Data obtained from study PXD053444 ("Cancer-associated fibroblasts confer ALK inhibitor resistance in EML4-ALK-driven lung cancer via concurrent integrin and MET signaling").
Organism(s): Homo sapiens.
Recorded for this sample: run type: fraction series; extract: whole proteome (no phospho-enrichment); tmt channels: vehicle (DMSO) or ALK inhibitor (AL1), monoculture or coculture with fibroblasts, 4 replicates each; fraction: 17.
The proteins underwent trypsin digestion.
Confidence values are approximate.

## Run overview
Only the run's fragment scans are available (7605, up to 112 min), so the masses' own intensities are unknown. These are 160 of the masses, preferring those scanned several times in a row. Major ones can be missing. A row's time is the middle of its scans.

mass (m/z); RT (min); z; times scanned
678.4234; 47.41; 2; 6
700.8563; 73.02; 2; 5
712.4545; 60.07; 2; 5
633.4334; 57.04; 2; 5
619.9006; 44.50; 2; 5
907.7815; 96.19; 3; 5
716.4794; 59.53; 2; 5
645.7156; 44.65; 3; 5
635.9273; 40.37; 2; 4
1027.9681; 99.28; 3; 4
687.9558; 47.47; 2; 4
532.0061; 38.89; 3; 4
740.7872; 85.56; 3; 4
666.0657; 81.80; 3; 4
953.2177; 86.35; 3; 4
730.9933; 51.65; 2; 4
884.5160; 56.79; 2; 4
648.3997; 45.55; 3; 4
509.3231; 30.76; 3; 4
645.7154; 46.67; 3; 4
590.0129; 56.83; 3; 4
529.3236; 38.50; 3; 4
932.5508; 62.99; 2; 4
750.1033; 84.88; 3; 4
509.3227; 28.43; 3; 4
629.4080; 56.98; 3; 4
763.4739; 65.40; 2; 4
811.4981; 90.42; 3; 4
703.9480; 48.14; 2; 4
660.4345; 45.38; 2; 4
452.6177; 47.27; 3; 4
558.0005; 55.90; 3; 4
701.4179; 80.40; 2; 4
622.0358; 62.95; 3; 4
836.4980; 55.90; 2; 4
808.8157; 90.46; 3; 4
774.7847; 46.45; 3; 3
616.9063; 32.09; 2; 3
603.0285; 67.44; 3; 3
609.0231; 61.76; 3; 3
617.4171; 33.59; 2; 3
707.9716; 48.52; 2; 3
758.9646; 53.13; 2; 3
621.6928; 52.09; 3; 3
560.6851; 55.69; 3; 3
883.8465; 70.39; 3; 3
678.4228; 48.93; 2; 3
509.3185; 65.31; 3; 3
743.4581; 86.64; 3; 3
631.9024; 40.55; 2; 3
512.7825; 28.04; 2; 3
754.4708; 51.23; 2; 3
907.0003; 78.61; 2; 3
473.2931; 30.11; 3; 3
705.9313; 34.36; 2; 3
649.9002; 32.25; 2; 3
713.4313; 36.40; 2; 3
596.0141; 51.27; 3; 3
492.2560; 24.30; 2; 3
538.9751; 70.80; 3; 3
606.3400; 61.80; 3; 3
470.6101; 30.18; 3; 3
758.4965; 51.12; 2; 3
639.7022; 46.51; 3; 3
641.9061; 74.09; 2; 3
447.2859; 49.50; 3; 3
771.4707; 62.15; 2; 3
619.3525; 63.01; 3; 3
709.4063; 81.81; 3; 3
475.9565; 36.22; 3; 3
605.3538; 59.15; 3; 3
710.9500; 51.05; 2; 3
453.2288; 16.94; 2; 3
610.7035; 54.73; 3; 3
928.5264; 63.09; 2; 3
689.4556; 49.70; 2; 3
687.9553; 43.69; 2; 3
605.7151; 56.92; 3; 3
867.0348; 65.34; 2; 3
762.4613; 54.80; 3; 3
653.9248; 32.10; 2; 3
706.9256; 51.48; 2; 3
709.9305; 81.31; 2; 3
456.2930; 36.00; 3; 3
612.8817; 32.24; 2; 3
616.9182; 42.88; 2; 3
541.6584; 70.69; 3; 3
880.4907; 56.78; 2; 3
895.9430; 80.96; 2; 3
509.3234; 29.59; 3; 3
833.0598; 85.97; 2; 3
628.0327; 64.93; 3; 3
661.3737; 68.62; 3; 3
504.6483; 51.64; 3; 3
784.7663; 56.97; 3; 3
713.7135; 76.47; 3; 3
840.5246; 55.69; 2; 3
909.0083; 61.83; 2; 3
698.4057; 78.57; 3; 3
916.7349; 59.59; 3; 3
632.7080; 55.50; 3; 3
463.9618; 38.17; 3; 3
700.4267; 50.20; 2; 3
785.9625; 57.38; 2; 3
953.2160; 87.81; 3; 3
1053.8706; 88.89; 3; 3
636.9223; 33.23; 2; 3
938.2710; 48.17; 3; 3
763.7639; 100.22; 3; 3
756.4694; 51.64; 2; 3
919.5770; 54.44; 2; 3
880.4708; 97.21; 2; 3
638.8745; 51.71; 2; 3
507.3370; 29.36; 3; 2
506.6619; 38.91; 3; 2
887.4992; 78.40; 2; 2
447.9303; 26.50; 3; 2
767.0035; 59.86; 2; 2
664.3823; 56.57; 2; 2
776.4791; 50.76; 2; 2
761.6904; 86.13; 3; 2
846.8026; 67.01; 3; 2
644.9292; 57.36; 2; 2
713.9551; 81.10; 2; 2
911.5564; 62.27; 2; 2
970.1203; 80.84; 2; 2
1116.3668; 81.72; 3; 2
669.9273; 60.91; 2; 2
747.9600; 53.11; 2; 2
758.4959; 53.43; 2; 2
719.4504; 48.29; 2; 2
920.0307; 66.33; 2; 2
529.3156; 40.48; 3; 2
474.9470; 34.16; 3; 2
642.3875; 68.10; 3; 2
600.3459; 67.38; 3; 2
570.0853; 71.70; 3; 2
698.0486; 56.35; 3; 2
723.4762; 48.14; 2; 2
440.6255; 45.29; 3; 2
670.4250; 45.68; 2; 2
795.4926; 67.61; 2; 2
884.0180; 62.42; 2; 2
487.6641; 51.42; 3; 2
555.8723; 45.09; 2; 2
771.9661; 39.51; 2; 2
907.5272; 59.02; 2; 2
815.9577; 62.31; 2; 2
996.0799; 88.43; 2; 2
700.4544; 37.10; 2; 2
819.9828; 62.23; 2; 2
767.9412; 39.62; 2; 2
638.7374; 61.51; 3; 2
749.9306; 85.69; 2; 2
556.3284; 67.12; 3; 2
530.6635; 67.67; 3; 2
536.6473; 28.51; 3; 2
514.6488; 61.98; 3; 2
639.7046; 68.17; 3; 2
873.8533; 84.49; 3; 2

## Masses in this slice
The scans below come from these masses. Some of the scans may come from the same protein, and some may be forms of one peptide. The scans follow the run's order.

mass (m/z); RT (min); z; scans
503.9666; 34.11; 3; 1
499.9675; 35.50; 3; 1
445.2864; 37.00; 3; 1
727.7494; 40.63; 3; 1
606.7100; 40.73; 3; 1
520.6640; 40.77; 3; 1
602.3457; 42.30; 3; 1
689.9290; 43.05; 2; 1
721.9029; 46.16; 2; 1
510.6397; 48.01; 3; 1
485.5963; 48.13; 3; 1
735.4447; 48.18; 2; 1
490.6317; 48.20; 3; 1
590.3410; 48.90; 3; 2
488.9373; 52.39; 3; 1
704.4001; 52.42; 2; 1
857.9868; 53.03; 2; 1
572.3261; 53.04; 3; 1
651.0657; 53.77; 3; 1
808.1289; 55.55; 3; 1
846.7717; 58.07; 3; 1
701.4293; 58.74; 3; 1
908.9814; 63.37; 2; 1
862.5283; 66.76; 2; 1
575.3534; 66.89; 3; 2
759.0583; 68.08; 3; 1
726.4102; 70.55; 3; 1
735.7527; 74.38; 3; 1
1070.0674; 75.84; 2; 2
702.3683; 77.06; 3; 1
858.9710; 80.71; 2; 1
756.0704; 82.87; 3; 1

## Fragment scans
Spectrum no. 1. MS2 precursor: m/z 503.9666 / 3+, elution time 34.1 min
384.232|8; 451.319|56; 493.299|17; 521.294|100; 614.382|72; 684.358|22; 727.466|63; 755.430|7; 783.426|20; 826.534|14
Putative IDs:
  RLNHYVLYK[TMTpro]	very high, 99%
From: 26S proteasome non-ATPase regulatory subunit 3 (PSMD3, O43242)
Peaks accounted for:
- b3, 384.232
- y1, 451.319
- a4, 493.299
- b4, 521.294
- y2, 614.382
- b5, 684.358
- y3, 727.466
- a6, 755.430
- b6, 783.426
- y4, 826.534

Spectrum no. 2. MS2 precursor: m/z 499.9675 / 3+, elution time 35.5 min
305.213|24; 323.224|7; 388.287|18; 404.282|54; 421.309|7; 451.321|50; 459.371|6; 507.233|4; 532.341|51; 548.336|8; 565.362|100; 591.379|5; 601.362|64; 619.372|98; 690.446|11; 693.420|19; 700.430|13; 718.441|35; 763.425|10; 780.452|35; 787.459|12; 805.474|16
Putative IDs:
  [TMTpro]-VQSVSQNK[TMTpro]	very high, 99%
From: U3 small nucleolar RNA-associated protein NOL7 (NOL7, Q9UMY1)
Peaks accounted for:
- cleaved tag, 305.213
- b1, 404.282
- y1, 451.321
- b2, 532.341
- y2-NH3, 548.336
- y2, 565.362
- a3, 591.379
- b3-H2O, 601.362
- b3, 619.372
- a4, 690.446
- y3, 693.420
- b4-H2O, 700.430
- b4, 718.441
- y4-NH3, 763.425
- y4, 780.452
- b5-H2O, 787.459
- b5, 805.474

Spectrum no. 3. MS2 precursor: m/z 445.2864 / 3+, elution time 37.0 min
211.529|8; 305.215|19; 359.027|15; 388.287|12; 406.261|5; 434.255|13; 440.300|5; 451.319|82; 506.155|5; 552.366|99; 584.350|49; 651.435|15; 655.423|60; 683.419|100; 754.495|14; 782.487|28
Putative IDs:
  GRILSGVVTK[TMTpro]	very high, 99%
From: Small ribosomal subunit protein uS17 (RPS11, P62280)
Peaks accounted for:
- cleaved tag, 305.215
- b4, 440.300
- y1, 451.319
- y2, 552.366
- b6, 584.350
- y3, 651.435
- a7, 655.423
- b7, 683.419
- a8, 754.495
- b8, 782.487

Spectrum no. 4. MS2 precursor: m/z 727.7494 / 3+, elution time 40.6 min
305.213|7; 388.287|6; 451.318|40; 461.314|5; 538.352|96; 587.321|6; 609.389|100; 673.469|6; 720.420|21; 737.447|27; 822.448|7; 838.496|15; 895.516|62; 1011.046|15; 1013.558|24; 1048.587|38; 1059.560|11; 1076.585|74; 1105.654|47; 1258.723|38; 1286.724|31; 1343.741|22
Putative IDs:
  [TMTpro]-RLVNC[Carbamidomethyl]EPIGTQASK[TMTpro]	very high, 99%
From: Dystonin (DST, Q03001)
Peaks accounted for:
- cleaved tag, 305.213
- y1, 451.318
- b1, 461.314
- y2, 538.352
- b7 2+, 587.321
- y3, 609.389
- b3, 673.469
- y4-NH3, 720.420
- y4, 737.447
- b12 2+, 822.448
- y5, 838.496
- y6, 895.516
- a6, 1048.587
- b6-NH3, 1059.560
- b6, 1076.585
- y8, 1105.654
- a8, 1258.723
- b8, 1286.724
- b9, 1343.741

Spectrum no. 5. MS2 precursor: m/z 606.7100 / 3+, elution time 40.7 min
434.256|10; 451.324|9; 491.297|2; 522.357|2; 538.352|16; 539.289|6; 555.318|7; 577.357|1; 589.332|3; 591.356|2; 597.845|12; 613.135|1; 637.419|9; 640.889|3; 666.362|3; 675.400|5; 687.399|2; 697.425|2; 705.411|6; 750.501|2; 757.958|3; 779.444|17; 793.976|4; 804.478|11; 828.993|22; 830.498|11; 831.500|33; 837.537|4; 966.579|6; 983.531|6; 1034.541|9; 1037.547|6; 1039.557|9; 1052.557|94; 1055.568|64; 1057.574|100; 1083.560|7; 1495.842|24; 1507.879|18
Putative IDs:
  [TMTpro]-K[TMTpro]DESLVSK[TMTpro]	high, 90%
From: Nucleoporin NUP35 (NUP35, Q8NFH5)
Peaks accounted for:
- y1, 451.324
- b3 2+, 491.297
- y2, 538.352
- b5 2+, 591.356
- y3, 637.419
- b6 2+, 640.889
- b7-H2O 2+, 675.400
- y4, 750.501
- y5, 837.537
- y6, 966.579

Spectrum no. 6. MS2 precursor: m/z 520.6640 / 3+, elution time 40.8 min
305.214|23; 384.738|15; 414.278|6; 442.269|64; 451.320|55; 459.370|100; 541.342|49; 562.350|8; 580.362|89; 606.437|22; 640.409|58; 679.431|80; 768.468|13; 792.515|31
Putative IDs:
  [TMTpro]-HVVQIVEK[TMTpro]	very high, 99%
From: SR-related and CTD-associated factor 4 (SCAF4, O95104)
Peaks accounted for:
- cleaved tag, 305.214
- b4 2+, 384.738
- a1, 414.278
- b1, 442.269
- y1, 451.320
- b2, 541.342
- y2-H2O, 562.350
- y2, 580.362
- b3, 640.409
- y3, 679.431
- b4, 768.468
- y4, 792.515

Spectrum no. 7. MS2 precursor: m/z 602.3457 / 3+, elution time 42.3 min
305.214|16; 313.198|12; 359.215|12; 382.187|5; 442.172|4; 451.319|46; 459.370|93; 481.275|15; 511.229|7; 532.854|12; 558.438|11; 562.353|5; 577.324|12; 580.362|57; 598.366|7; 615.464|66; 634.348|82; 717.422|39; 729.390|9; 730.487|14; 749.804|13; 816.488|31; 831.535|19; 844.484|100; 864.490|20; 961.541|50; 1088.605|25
Putative IDs:
  [TMTpro]-GSQGPLPFHEK[TMTpro]	very high, 99%
From: Mitochondrial dicarboxylate carrier (SLC25A10, Q9UBX3)
Peaks accounted for:
- cleaved tag, 305.214
- y3 2+, 359.215
- internal PFH, 382.187
- y1, 451.319
- y5 2+, 481.275
- internal PFHE, 511.229
- y2-H2O, 562.353
- b3, 577.324
- y2, 580.362
- b4, 634.348
- y3, 717.422
- a6, 816.488
- b6, 844.484
- y4, 864.490
- y5, 961.541
- b8, 1088.605

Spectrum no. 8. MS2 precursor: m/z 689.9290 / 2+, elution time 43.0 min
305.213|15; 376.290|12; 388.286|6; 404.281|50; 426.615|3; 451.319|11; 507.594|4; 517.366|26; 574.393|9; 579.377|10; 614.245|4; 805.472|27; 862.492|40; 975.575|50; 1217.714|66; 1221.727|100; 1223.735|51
Putative IDs:
  [TMTpro]-VLGPEQK[TMTpro]	very high, 99%
From: Natural resistance-associated macrophage protein 2 (SLC11A2, P49281)
Peaks accounted for:
- cleaved tag, 305.213
- a1, 376.290
- b1, 404.281
- y1, 451.319
- b2, 517.366
- b3, 574.393
- y2, 579.377
- y4, 805.472
- y5, 862.492
- y6, 975.575

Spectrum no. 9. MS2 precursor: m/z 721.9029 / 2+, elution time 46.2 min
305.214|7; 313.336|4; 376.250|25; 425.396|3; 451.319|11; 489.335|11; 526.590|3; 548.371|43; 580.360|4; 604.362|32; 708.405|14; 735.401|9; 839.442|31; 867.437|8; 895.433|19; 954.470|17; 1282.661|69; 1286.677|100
Putative IDs:
  [TMTpro]-AIDMC[Carbamidomethyl]PK[TMTpro]	very high, 99%
From: DnaJ homolog subfamily C member 7 (DNAJC7, Q99615)
Peaks accounted for:
- cleaved tag, 305.214
- b1, 376.250
- y1, 451.319
- b2, 489.335
- y2, 548.371
- b3, 604.362
- y3, 708.405
- b4, 735.401
- y4, 839.442
- a5, 867.437
- b5, 895.433
- y5, 954.470

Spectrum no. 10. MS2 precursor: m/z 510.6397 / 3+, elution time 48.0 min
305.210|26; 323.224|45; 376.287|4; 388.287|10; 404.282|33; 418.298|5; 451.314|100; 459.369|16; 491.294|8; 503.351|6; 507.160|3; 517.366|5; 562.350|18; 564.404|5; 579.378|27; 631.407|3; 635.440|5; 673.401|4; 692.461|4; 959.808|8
Putative IDs: no peptide assigned

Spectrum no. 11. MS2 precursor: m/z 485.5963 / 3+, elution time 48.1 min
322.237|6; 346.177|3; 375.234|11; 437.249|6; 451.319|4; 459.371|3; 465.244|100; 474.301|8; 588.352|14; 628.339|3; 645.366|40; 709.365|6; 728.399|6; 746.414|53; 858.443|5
Putative IDs:
  [TMTpro]-C[Carbamidomethyl]PFTGNVSIR	very high, 99%
From: Small ribosomal subunit protein uS17 (RPS11, P62280)
Peaks accounted for:
- internal PFT, 346.177
- y3, 375.234
- a1, 437.249
- b1, 465.244
- y4, 474.301
- y6-NH3, 628.339
- y6, 645.366
- b3, 709.365
- y7-H2O, 728.399
- y7, 746.414

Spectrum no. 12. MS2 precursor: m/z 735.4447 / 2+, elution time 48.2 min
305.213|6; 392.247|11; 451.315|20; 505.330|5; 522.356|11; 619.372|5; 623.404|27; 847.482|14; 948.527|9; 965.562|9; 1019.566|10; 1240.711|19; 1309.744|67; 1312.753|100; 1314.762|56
Putative IDs:
  [TMTpro]-SLNDITAK[TMTpro]	very high, 99%
From: ATP synthase peripheral stalk subunit OSCP, mitochondrial (ATP5PO, P48047)
Peaks accounted for:
- cleaved tag, 305.213
- b1, 392.247
- y1, 451.315
- b2, 505.330
- y2, 522.356
- b3, 619.372
- y3, 623.404
- b5, 847.482
- b6, 948.527
- y6, 965.562
- b7, 1019.566

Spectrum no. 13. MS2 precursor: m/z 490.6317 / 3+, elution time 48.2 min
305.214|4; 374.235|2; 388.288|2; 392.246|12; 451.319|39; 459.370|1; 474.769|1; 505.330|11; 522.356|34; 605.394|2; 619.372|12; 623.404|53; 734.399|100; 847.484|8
Same neutral mass as scan 12, at another charge and at about the same time. The peaks in common include scan 12's b1, b2, b3, b5, y1, y2 and y3.
Putative IDs:
  [TMTpro]-SLNDITAK[TMTpro]	very high, 99%
From: ATP synthase peripheral stalk subunit OSCP, mitochondrial (ATP5PO, P48047)
Peaks accounted for:
- cleaved tag, 305.214
- b1, 392.246
- y1, 451.319
- y6-NH3 2+, 474.769
- b2, 505.330
- y2, 522.356
- y3-H2O, 605.394
- b3, 619.372
- y3, 623.404
- b4, 734.399
- b5, 847.484

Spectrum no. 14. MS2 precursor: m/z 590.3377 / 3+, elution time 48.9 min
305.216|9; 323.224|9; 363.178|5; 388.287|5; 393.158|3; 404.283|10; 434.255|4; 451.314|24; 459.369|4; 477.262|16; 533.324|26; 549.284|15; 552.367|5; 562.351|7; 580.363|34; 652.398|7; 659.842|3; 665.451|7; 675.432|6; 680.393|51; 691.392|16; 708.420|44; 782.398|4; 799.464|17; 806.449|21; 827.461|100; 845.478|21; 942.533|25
Putative IDs:
  [TMTpro]-VEFFPHQEK[TMTpro]	high, 90%
From: RNA-binding protein 26 (RBM26, Q5T8P6)
Peaks accounted for:
- cleaved tag, 305.216
- internal PHQ, 363.178
- b1, 404.283
- y1, 451.314
- b2, 533.324
- y2-H2O, 562.351
- y2, 580.363
- a3, 652.398
- b8 2+, 659.842
- b3, 680.393
- y3-NH3, 691.392
- y3, 708.420
- a4, 799.464
- b4, 827.461
- y4, 845.478
- y5, 942.533

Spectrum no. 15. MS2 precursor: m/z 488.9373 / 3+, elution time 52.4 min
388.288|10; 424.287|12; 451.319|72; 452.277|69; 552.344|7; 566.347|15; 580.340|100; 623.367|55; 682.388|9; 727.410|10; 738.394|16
Putative IDs:
  [TMTpro]-FQFDGDK[TMTpro]	very high, 99%
From: 6-phosphogluconate dehydrogenase, decarboxylating (PGD, P52209)
Peaks accounted for:
- a1, 424.287
- y1, 451.319
- a2, 552.344
- y2, 566.347
- b2, 580.340
- y3, 623.367
- b3, 727.410
- y4, 738.394

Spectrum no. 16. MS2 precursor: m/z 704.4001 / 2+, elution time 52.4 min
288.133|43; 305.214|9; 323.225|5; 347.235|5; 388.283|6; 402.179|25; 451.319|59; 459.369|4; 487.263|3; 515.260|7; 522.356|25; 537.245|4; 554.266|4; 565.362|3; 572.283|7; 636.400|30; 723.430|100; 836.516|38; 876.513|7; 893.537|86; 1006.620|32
Putative IDs:
  TWNLGLSNAK[TMTpro]	very high, 99%
From: Cation-independent mannose-6-phosphate receptor (IGF2R, P11717)
Peaks accounted for:
- b2, 288.133
- cleaved tag, 305.214
- b3, 402.179
- y1, 451.319
- a4, 487.263
- b4, 515.260
- y2, 522.356
- b5-H2O, 554.266
- b5, 572.283
- y3, 636.400
- y4, 723.430
- y5, 836.516
- y6-NH3, 876.513
- y6, 893.537
- y7, 1006.620

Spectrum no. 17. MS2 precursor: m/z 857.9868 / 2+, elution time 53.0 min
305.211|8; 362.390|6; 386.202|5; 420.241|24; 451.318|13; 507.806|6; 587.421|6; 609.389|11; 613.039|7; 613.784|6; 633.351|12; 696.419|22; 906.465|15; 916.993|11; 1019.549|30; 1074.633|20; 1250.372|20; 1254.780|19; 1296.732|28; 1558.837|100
Putative IDs:
  [TMTpro]-DGGVC[Carbamidomethyl]LLSGTK[TMTpro]	very high, 99%
From: Cation-independent mannose-6-phosphate receptor (IGF2R, P11717)
Peaks accounted for:
- b1, 420.241
- y1, 451.318
- y3, 609.389
- b4, 633.351
- y4, 696.419
- b6, 906.465
- b7, 1019.549

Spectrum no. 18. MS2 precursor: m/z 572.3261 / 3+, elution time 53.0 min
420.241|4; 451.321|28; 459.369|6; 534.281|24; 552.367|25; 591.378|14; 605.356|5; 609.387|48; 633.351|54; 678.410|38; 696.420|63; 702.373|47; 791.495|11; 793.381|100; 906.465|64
Same neutral mass as scan 17, at another charge and at about the same time. Recurring here: that scan's b1, b4, b6, y1, y3 and y4.
Putative IDs:
  [TMTpro]-DGGVC[Carbamidomethyl]LLSGTK[TMTpro]	very high, 99%
From: Cation-independent mannose-6-phosphate receptor (IGF2R, P11717)
Peaks accounted for:
- b1, 420.241
- y1, 451.321
- b3, 534.281
- y2, 552.367
- y3-H2O, 591.378
- a4, 605.356
- y3, 609.387
- b4, 633.351
- y4-H2O, 678.410
- y4, 696.420
- y5-H2O, 791.495
- b5, 793.381
- b6, 906.465

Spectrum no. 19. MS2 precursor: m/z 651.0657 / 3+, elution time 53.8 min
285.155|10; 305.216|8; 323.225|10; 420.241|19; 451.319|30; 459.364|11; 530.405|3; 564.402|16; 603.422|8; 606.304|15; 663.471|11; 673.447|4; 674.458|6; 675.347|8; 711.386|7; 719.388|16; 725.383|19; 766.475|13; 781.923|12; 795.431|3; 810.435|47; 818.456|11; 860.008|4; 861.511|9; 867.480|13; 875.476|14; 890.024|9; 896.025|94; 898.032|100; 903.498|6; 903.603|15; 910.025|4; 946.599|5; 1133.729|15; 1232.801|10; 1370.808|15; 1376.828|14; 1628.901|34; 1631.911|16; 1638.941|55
Putative IDs:
  [TMTpro]-DGEIVGLSGRVLK[TMTpro]	very high, 99%
From: Tripeptidyl-peptidase 2 (TPP2, P29144)
Peaks accounted for:
- cleaved tag, 305.216
- b1, 420.241
- y1, 451.319
- y2, 564.402
- b3, 606.304
- y3, 663.471
- y10 2+, 673.447
- b4, 719.388
- y12 2+, 766.475
- b5, 818.456
- b6, 875.476
- y6-NH3, 946.599
- y8, 1133.729
- y9, 1232.801

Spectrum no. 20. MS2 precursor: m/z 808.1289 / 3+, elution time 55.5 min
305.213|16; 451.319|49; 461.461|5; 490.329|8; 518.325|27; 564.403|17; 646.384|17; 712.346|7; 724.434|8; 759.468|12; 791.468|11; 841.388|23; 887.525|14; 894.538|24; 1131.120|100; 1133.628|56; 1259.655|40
Putative IDs:
  [TMTpro]-NVQLQENEIRGLC[Carbamidomethyl]LK[TMTpro]	very high, 99%
From: Serine/threonine-protein phosphatase PP1-gamma catalytic subunit (PPP1CC, P36873)
Peaks accounted for:
- cleaved tag, 305.213
- y1, 451.319
- a2, 490.329
- b2, 518.325
- y2, 564.403
- b3, 646.384
- y3, 724.434
- b4, 759.468
- b5, 887.525
- y5, 894.538
- b8, 1259.655

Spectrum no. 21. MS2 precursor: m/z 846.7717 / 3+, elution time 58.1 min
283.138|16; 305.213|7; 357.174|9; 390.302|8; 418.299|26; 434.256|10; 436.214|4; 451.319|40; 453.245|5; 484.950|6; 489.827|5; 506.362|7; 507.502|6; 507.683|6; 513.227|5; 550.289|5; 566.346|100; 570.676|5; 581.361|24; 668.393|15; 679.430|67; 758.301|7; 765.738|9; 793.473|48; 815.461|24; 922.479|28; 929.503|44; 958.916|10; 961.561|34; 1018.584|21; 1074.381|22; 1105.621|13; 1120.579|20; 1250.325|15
Putative IDs:
  [TMTpro]-IYSFNSTNDSSGPANLDK[TMTpro]	very high, 99%
From: ATP-dependent RNA helicase DHX29 (DHX29, Q7Z478)
Peaks accounted for:
- internal PAN, 283.138
- cleaved tag, 305.213
- a1, 390.302
- b1, 418.299
- y1, 451.319
- y2, 566.346
- b2, 581.361
- b3, 668.393
- y3, 679.430
- y4, 793.473
- b4, 815.461
- b5, 929.503
- y6, 961.561
- y7, 1018.584
- y8, 1105.621

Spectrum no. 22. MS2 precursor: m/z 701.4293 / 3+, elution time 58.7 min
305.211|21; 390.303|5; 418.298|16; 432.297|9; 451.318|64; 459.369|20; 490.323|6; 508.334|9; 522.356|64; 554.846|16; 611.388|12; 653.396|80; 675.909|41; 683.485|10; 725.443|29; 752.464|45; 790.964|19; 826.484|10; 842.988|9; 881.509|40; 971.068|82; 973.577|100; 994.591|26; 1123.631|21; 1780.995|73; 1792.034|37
Putative IDs:
  [TMTpro]-LK[TMTpro]EEIEVMAK[TMTpro]	very high, 99%
From: CAAX prenyl protease 1 homolog (ZMPSTE24, O75844)
Peaks accounted for:
- a1, 390.303
- b1, 418.298
- y1, 451.318
- b3 2+, 490.323
- y2, 522.356
- b4 2+, 554.846
- b5 2+, 611.388
- y3, 653.396
- b6 2+, 675.909
- b7 2+, 725.443
- y4, 752.464
- b8 2+, 790.964
- b9 2+, 826.484
- y9 2+, 842.988
- y5, 881.509
- y6, 994.591
- y7, 1123.631

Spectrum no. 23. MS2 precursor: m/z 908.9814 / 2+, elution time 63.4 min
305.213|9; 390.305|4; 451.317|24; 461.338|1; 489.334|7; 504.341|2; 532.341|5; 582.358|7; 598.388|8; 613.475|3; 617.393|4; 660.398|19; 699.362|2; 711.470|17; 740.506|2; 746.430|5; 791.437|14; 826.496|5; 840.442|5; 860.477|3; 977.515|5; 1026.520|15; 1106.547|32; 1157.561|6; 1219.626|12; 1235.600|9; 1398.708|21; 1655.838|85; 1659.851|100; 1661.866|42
Putative IDs:
  [TMTpro]-NLQMWEEMK[TMTpro]	very high, 99%
From: Bifunctional glutamate/proline--tRNA ligase (EPRS1, P07814)
Peaks accounted for:
- cleaved tag, 305.213
- y1, 451.317
- a2, 504.341
- b2, 532.341
- y2, 582.358
- b3, 660.398
- b4, 791.437
- y4, 840.442
- b5, 977.515
- y5, 1026.520
- y6, 1157.561
- b7, 1235.600
- y8, 1398.708

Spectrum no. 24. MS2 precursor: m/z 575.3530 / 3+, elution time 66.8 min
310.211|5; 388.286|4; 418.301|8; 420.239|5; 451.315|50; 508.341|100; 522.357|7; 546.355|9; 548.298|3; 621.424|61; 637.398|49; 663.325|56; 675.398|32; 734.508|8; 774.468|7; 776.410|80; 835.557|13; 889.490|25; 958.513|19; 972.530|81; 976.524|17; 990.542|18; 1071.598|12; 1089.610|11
Putative IDs:
  [TMTpro]-DQDLITIIGK[TMTpro]	very high, 99%
From: Vigilin (HDLBP, Q00341)
Peaks accounted for:
- b1, 420.239
- y1, 451.315
- y2, 508.341
- y7-H2O 2+, 522.357
- b2, 548.298
- y3, 621.424
- b3, 663.325
- y4, 734.508
- b4, 776.410
- y5, 835.557
- b5, 889.490
- b6-H2O, 972.530
- b6, 990.542

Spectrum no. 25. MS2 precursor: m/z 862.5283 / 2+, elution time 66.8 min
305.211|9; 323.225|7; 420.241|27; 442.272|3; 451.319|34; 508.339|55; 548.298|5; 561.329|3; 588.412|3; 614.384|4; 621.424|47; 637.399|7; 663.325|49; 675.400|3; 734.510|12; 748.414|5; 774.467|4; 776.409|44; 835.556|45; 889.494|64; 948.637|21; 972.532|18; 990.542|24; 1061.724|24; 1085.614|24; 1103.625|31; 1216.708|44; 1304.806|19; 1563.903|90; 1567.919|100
Same neutral mass as scan 24, at another charge and at about the same time. Recurring here: scan 24's b4, b5, b6, y1, y2, y3, y4 and y5.
Putative IDs:
  [TMTpro]-DQDLITIIGK[TMTpro]	very high, 99%
From: Vigilin (HDLBP, Q00341)
Peaks accounted for:
- cleaved tag, 305.211
- b1, 420.241
- y1, 451.319
- y2, 508.339
- b2, 548.298
- y3, 621.424
- b3, 663.325
- y4, 734.510
- a4, 748.414
- b4, 776.409
- y5, 835.556
- b5, 889.494
- y6, 948.637
- b6-H2O, 972.532
- b6, 990.542
- y7, 1061.724
- b7-H2O, 1085.614
- b7, 1103.625
- b8, 1216.708
- y9, 1304.806

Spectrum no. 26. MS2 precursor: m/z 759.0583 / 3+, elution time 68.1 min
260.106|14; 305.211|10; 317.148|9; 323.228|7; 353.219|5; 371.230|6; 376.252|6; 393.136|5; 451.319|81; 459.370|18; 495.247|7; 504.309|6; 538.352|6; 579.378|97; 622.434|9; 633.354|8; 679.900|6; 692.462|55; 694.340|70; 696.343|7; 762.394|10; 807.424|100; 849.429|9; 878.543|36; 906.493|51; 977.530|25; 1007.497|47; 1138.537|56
Putative IDs:
  [TMTpro]-AQEESSAMMQWLQK[TMTpro]	very high, 99%
From: Dystonin (DST, Q03001)
Peaks accounted for:
- internal MQ, 260.106
- b1, 376.252
- y1, 451.319
- b2, 504.309
- y2, 579.378
- b3, 633.354
- y3, 692.462
- b4, 762.394
- b5, 849.429
- y4, 878.543
- b7, 1007.497
- b8, 1138.537

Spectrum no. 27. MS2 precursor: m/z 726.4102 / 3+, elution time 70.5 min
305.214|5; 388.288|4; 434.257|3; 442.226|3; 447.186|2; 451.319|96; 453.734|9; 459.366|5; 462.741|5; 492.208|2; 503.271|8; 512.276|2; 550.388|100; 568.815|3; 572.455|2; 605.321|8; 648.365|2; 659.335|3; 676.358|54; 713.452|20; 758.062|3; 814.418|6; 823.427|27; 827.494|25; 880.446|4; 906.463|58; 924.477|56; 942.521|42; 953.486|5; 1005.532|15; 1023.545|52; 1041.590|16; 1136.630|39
Putative IDs:
  [TMTpro]-ENGAFTVLVDNYVK[TMTpro]	very high, 99%
From: Isoleucine--tRNA ligase, cytoplasmic (IARS1, P41252)
Peaks accounted for:
- cleaved tag, 305.214
- b1, 434.257
- internal LVDN, 442.226
- y1, 451.319
- internal VDNY, 492.208
- y2, 550.388
- b3, 605.321
- a4, 648.365
- b4-NH3, 659.335
- b4, 676.358
- y3, 713.452
- b5, 823.427
- y4, 827.494
- b6-H2O, 906.463
- b6, 924.477
- y5, 942.521
- b7-H2O, 1005.532
- b7, 1023.545
- y6, 1041.590
- b8, 1136.630

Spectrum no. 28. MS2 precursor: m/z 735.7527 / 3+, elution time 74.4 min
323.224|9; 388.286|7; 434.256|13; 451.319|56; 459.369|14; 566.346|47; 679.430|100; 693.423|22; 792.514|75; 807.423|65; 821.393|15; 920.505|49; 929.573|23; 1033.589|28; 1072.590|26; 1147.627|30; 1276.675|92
Putative IDs:
  [TMTpro]-EIMEILNEHLLDK[TMTpro]	very high, 99%
From: WASH complex subunit 4 (WASHC4, Q2M389)
Peaks accounted for:
- b1, 434.256
- y1, 451.319
- y2, 566.346
- y3, 679.430
- y4, 792.514
- b4, 807.423
- b5, 920.505
- y5, 929.573
- b6, 1033.589
- b7, 1147.627
- b8, 1276.675

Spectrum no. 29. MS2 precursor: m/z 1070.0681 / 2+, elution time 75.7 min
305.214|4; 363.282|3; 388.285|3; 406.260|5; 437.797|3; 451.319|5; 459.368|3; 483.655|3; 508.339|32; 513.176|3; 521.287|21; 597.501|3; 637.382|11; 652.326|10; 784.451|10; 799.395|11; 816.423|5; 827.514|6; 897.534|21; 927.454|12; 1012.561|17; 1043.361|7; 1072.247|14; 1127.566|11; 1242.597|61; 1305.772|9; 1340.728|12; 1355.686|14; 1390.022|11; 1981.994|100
Putative IDs:
  [TMTpro]-TDMFQTVDLFEGK[TMTpro]	very high, 99%
From: Transgelin (TAGLN, Q01995)
Peaks accounted for:
- cleaved tag, 305.214
- b1, 406.260
- y1, 451.319
- y2, 508.339
- b2, 521.287
- y3, 637.382
- b3, 652.326
- y4, 784.451
- b4, 799.395
- y5, 897.534
- b5, 927.454
- y6, 1012.561
- b7, 1127.566
- b8, 1242.597
- y9, 1340.728
- b9, 1355.686

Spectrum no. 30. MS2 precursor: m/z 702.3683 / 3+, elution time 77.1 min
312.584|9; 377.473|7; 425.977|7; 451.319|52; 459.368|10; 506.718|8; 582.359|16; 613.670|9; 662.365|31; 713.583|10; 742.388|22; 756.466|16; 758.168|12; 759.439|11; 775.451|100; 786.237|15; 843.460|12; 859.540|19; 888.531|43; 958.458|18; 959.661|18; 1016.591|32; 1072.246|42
Putative IDs:
  [TMTpro]-LEDIIQMTDC[Carbamidomethyl]MK[TMTpro]	very high, 99%
From: Ras-specific guanine nucleotide-releasing factor 2 (RASGRF2, O14827)
Peaks accounted for:
- y1, 451.319
- y2, 582.359
- b3, 662.365
- y3, 742.388
- b4, 775.451
- b5, 888.531
- y5, 958.458
- b6, 1016.591

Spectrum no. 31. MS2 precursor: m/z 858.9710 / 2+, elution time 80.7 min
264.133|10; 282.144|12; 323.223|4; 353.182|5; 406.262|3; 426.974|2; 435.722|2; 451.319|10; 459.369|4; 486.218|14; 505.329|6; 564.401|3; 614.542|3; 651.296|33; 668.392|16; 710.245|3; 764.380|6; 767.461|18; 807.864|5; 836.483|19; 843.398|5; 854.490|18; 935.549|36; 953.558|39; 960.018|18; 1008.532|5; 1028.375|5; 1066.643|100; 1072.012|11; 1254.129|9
Putative IDs:
  [TMTpro]-TVYVSVLPTTADF	very high, 99%
From: Isoleucine--tRNA ligase, cytoplasmic (IARS1, P41252)
Peaks accounted for:
- b1, 406.262
- internal PTTAD, 486.218
- b2, 505.329
- y6, 651.296
- b3, 668.392
- y7, 764.380
- b4, 767.461
- b5-H2O, 836.483
- b5, 854.490
- b6-H2O, 935.549
- b6, 953.558
- b7, 1066.643

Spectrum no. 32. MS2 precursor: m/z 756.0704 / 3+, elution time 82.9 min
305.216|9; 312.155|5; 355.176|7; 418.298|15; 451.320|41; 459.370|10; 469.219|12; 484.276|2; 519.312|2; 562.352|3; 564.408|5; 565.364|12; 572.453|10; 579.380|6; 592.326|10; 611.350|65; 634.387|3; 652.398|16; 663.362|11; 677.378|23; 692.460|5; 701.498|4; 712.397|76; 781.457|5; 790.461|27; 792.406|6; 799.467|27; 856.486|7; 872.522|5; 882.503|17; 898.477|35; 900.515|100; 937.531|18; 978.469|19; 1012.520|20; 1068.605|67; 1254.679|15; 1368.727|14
Putative IDs:
  [TMTpro]-LFSFTPAWNWTC[Carbamidomethyl]K[TMTpro]	very high, 99%
From: Apoptosis-associated speck-like protein containing a CARD (PYCARD, Q9ULZ3)
Peaks accounted for:
- cleaved tag, 305.216
- internal PAW, 355.176
- b1, 418.298
- y1, 451.320
- internal PAWN, 469.219
- b2, 565.364
- y2, 611.350
- b3-H2O, 634.387
- b3, 652.398
- y3, 712.397
- b4-H2O, 781.457
- b4, 799.467
- a5, 872.522
- b5-H2O, 882.503
- y4, 898.477
- b5, 900.515
- y5, 1012.520
- b7, 1068.605
- b8, 1254.679
- b9, 1368.727

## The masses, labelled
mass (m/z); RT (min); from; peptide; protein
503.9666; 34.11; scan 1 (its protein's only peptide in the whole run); RLNHYVLYK[TMTpro]; PSMD3 (rests on one peptide)
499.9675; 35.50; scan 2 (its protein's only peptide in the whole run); [TMTpro]-VQSVSQNK[TMTpro]; NOL7 (rests on one peptide)
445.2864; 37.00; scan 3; GRILSGVVTK[TMTpro]; RPS11
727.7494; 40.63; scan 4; [TMTpro]-RLVNC[Carbamidomethyl]EPIGTQASK[TMTpro]; DST
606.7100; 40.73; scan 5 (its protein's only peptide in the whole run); [TMTpro]-K[TMTpro]DESLVSK[TMTpro]; NUP35 (rests on one peptide)
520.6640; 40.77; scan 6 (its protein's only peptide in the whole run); [TMTpro]-HVVQIVEK[TMTpro]; SCAF4 (rests on one peptide)
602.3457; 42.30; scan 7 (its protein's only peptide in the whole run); [TMTpro]-GSQGPLPFHEK[TMTpro]; SLC25A10 (rests on one peptide)
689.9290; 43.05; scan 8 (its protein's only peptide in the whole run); [TMTpro]-VLGPEQK[TMTpro]; SLC11A2 (rests on one peptide)
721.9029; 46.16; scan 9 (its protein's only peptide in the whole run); [TMTpro]-AIDMC[Carbamidomethyl]PK[TMTpro]; DNAJC7 (rests on one peptide)
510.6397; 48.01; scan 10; unlabelled; -
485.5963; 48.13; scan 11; [TMTpro]-C[Carbamidomethyl]PFTGNVSIR; RPS11
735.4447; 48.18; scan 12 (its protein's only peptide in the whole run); [TMTpro]-SLNDITAK[TMTpro]; ATP5PO (rests on one peptide)
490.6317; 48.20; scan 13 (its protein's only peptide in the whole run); [TMTpro]-SLNDITAK[TMTpro]; ATP5PO (rests on one peptide)
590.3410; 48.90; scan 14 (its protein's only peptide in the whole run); [TMTpro]-VEFFPHQEK[TMTpro]; RBM26 (rests on one peptide)
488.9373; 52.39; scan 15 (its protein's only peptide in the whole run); [TMTpro]-FQFDGDK[TMTpro]; PGD (rests on one peptide)
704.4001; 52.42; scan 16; TWNLGLSNAK[TMTpro]; IGF2R
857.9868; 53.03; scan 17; [TMTpro]-DGGVC[Carbamidomethyl]LLSGTK[TMTpro]; IGF2R
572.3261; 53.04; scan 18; [TMTpro]-DGGVC[Carbamidomethyl]LLSGTK[TMTpro]; IGF2R
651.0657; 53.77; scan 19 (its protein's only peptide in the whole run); [TMTpro]-DGEIVGLSGRVLK[TMTpro]; TPP2 (rests on one peptide)
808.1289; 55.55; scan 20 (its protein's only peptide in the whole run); [TMTpro]-NVQLQENEIRGLC[Carbamidomethyl]LK[TMTpro]; PPP1CC (rests on one peptide)
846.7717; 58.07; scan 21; [TMTpro]-IYSFNSTNDSSGPANLDK[TMTpro]; DHX29
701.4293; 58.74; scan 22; [TMTpro]-LK[TMTpro]EEIEVMAK[TMTpro]; ZMPSTE24
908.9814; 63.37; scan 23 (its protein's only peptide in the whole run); [TMTpro]-NLQMWEEMK[TMTpro]; EPRS1 (rests on one peptide)
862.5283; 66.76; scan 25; [TMTpro]-DQDLITIIGK[TMTpro]; HDLBP
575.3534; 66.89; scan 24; [TMTpro]-DQDLITIIGK[TMTpro]; HDLBP
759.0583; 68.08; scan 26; [TMTpro]-AQEESSAMMQWLQK[TMTpro]; DST
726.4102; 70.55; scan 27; [TMTpro]-ENGAFTVLVDNYVK[TMTpro]; IARS1
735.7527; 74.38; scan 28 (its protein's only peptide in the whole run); [TMTpro]-EIMEILNEHLLDK[TMTpro]; WASHC4 (rests on one peptide)
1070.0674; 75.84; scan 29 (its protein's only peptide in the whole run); [TMTpro]-TDMFQTVDLFEGK[TMTpro]; TAGLN (rests on one peptide)
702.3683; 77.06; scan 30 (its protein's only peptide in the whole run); [TMTpro]-LEDIIQMTDC[Carbamidomethyl]MK[TMTpro]; RASGRF2 (rests on one peptide)
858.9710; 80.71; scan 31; [TMTpro]-TVYVSVLPTTADF; IARS1
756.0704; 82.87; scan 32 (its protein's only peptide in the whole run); [TMTpro]-LFSFTPAWNWTC[Carbamidomethyl]K[TMTpro]; PYCARD (rests on one peptide)

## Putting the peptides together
- Scans 3 and 11: 2 peptides of Small ribosomal subunit protein uS17 (RPS11, P62280). These scans cover residues 60-79 of its 158 residues.
- Scans 4 and 26: 2 peptides of Dystonin (DST, Q03001). These scans cover residues 4518-4531 and 5523-5536 of its 7570 residues.
- Scans 16, 17 and 18: 2 peptides of Cation-independent mannose-6-phosphate receptor (IGF2R, P11717). These scans cover residues 688-697 and 1852-1862 of its 2491 residues.
- Scans 27 and 31: 2 peptides of Isoleucine--tRNA ligase, cytoplasmic (IARS1, P41252). These scans cover residues 301-314 and 1250-1262 of its 1262 residues.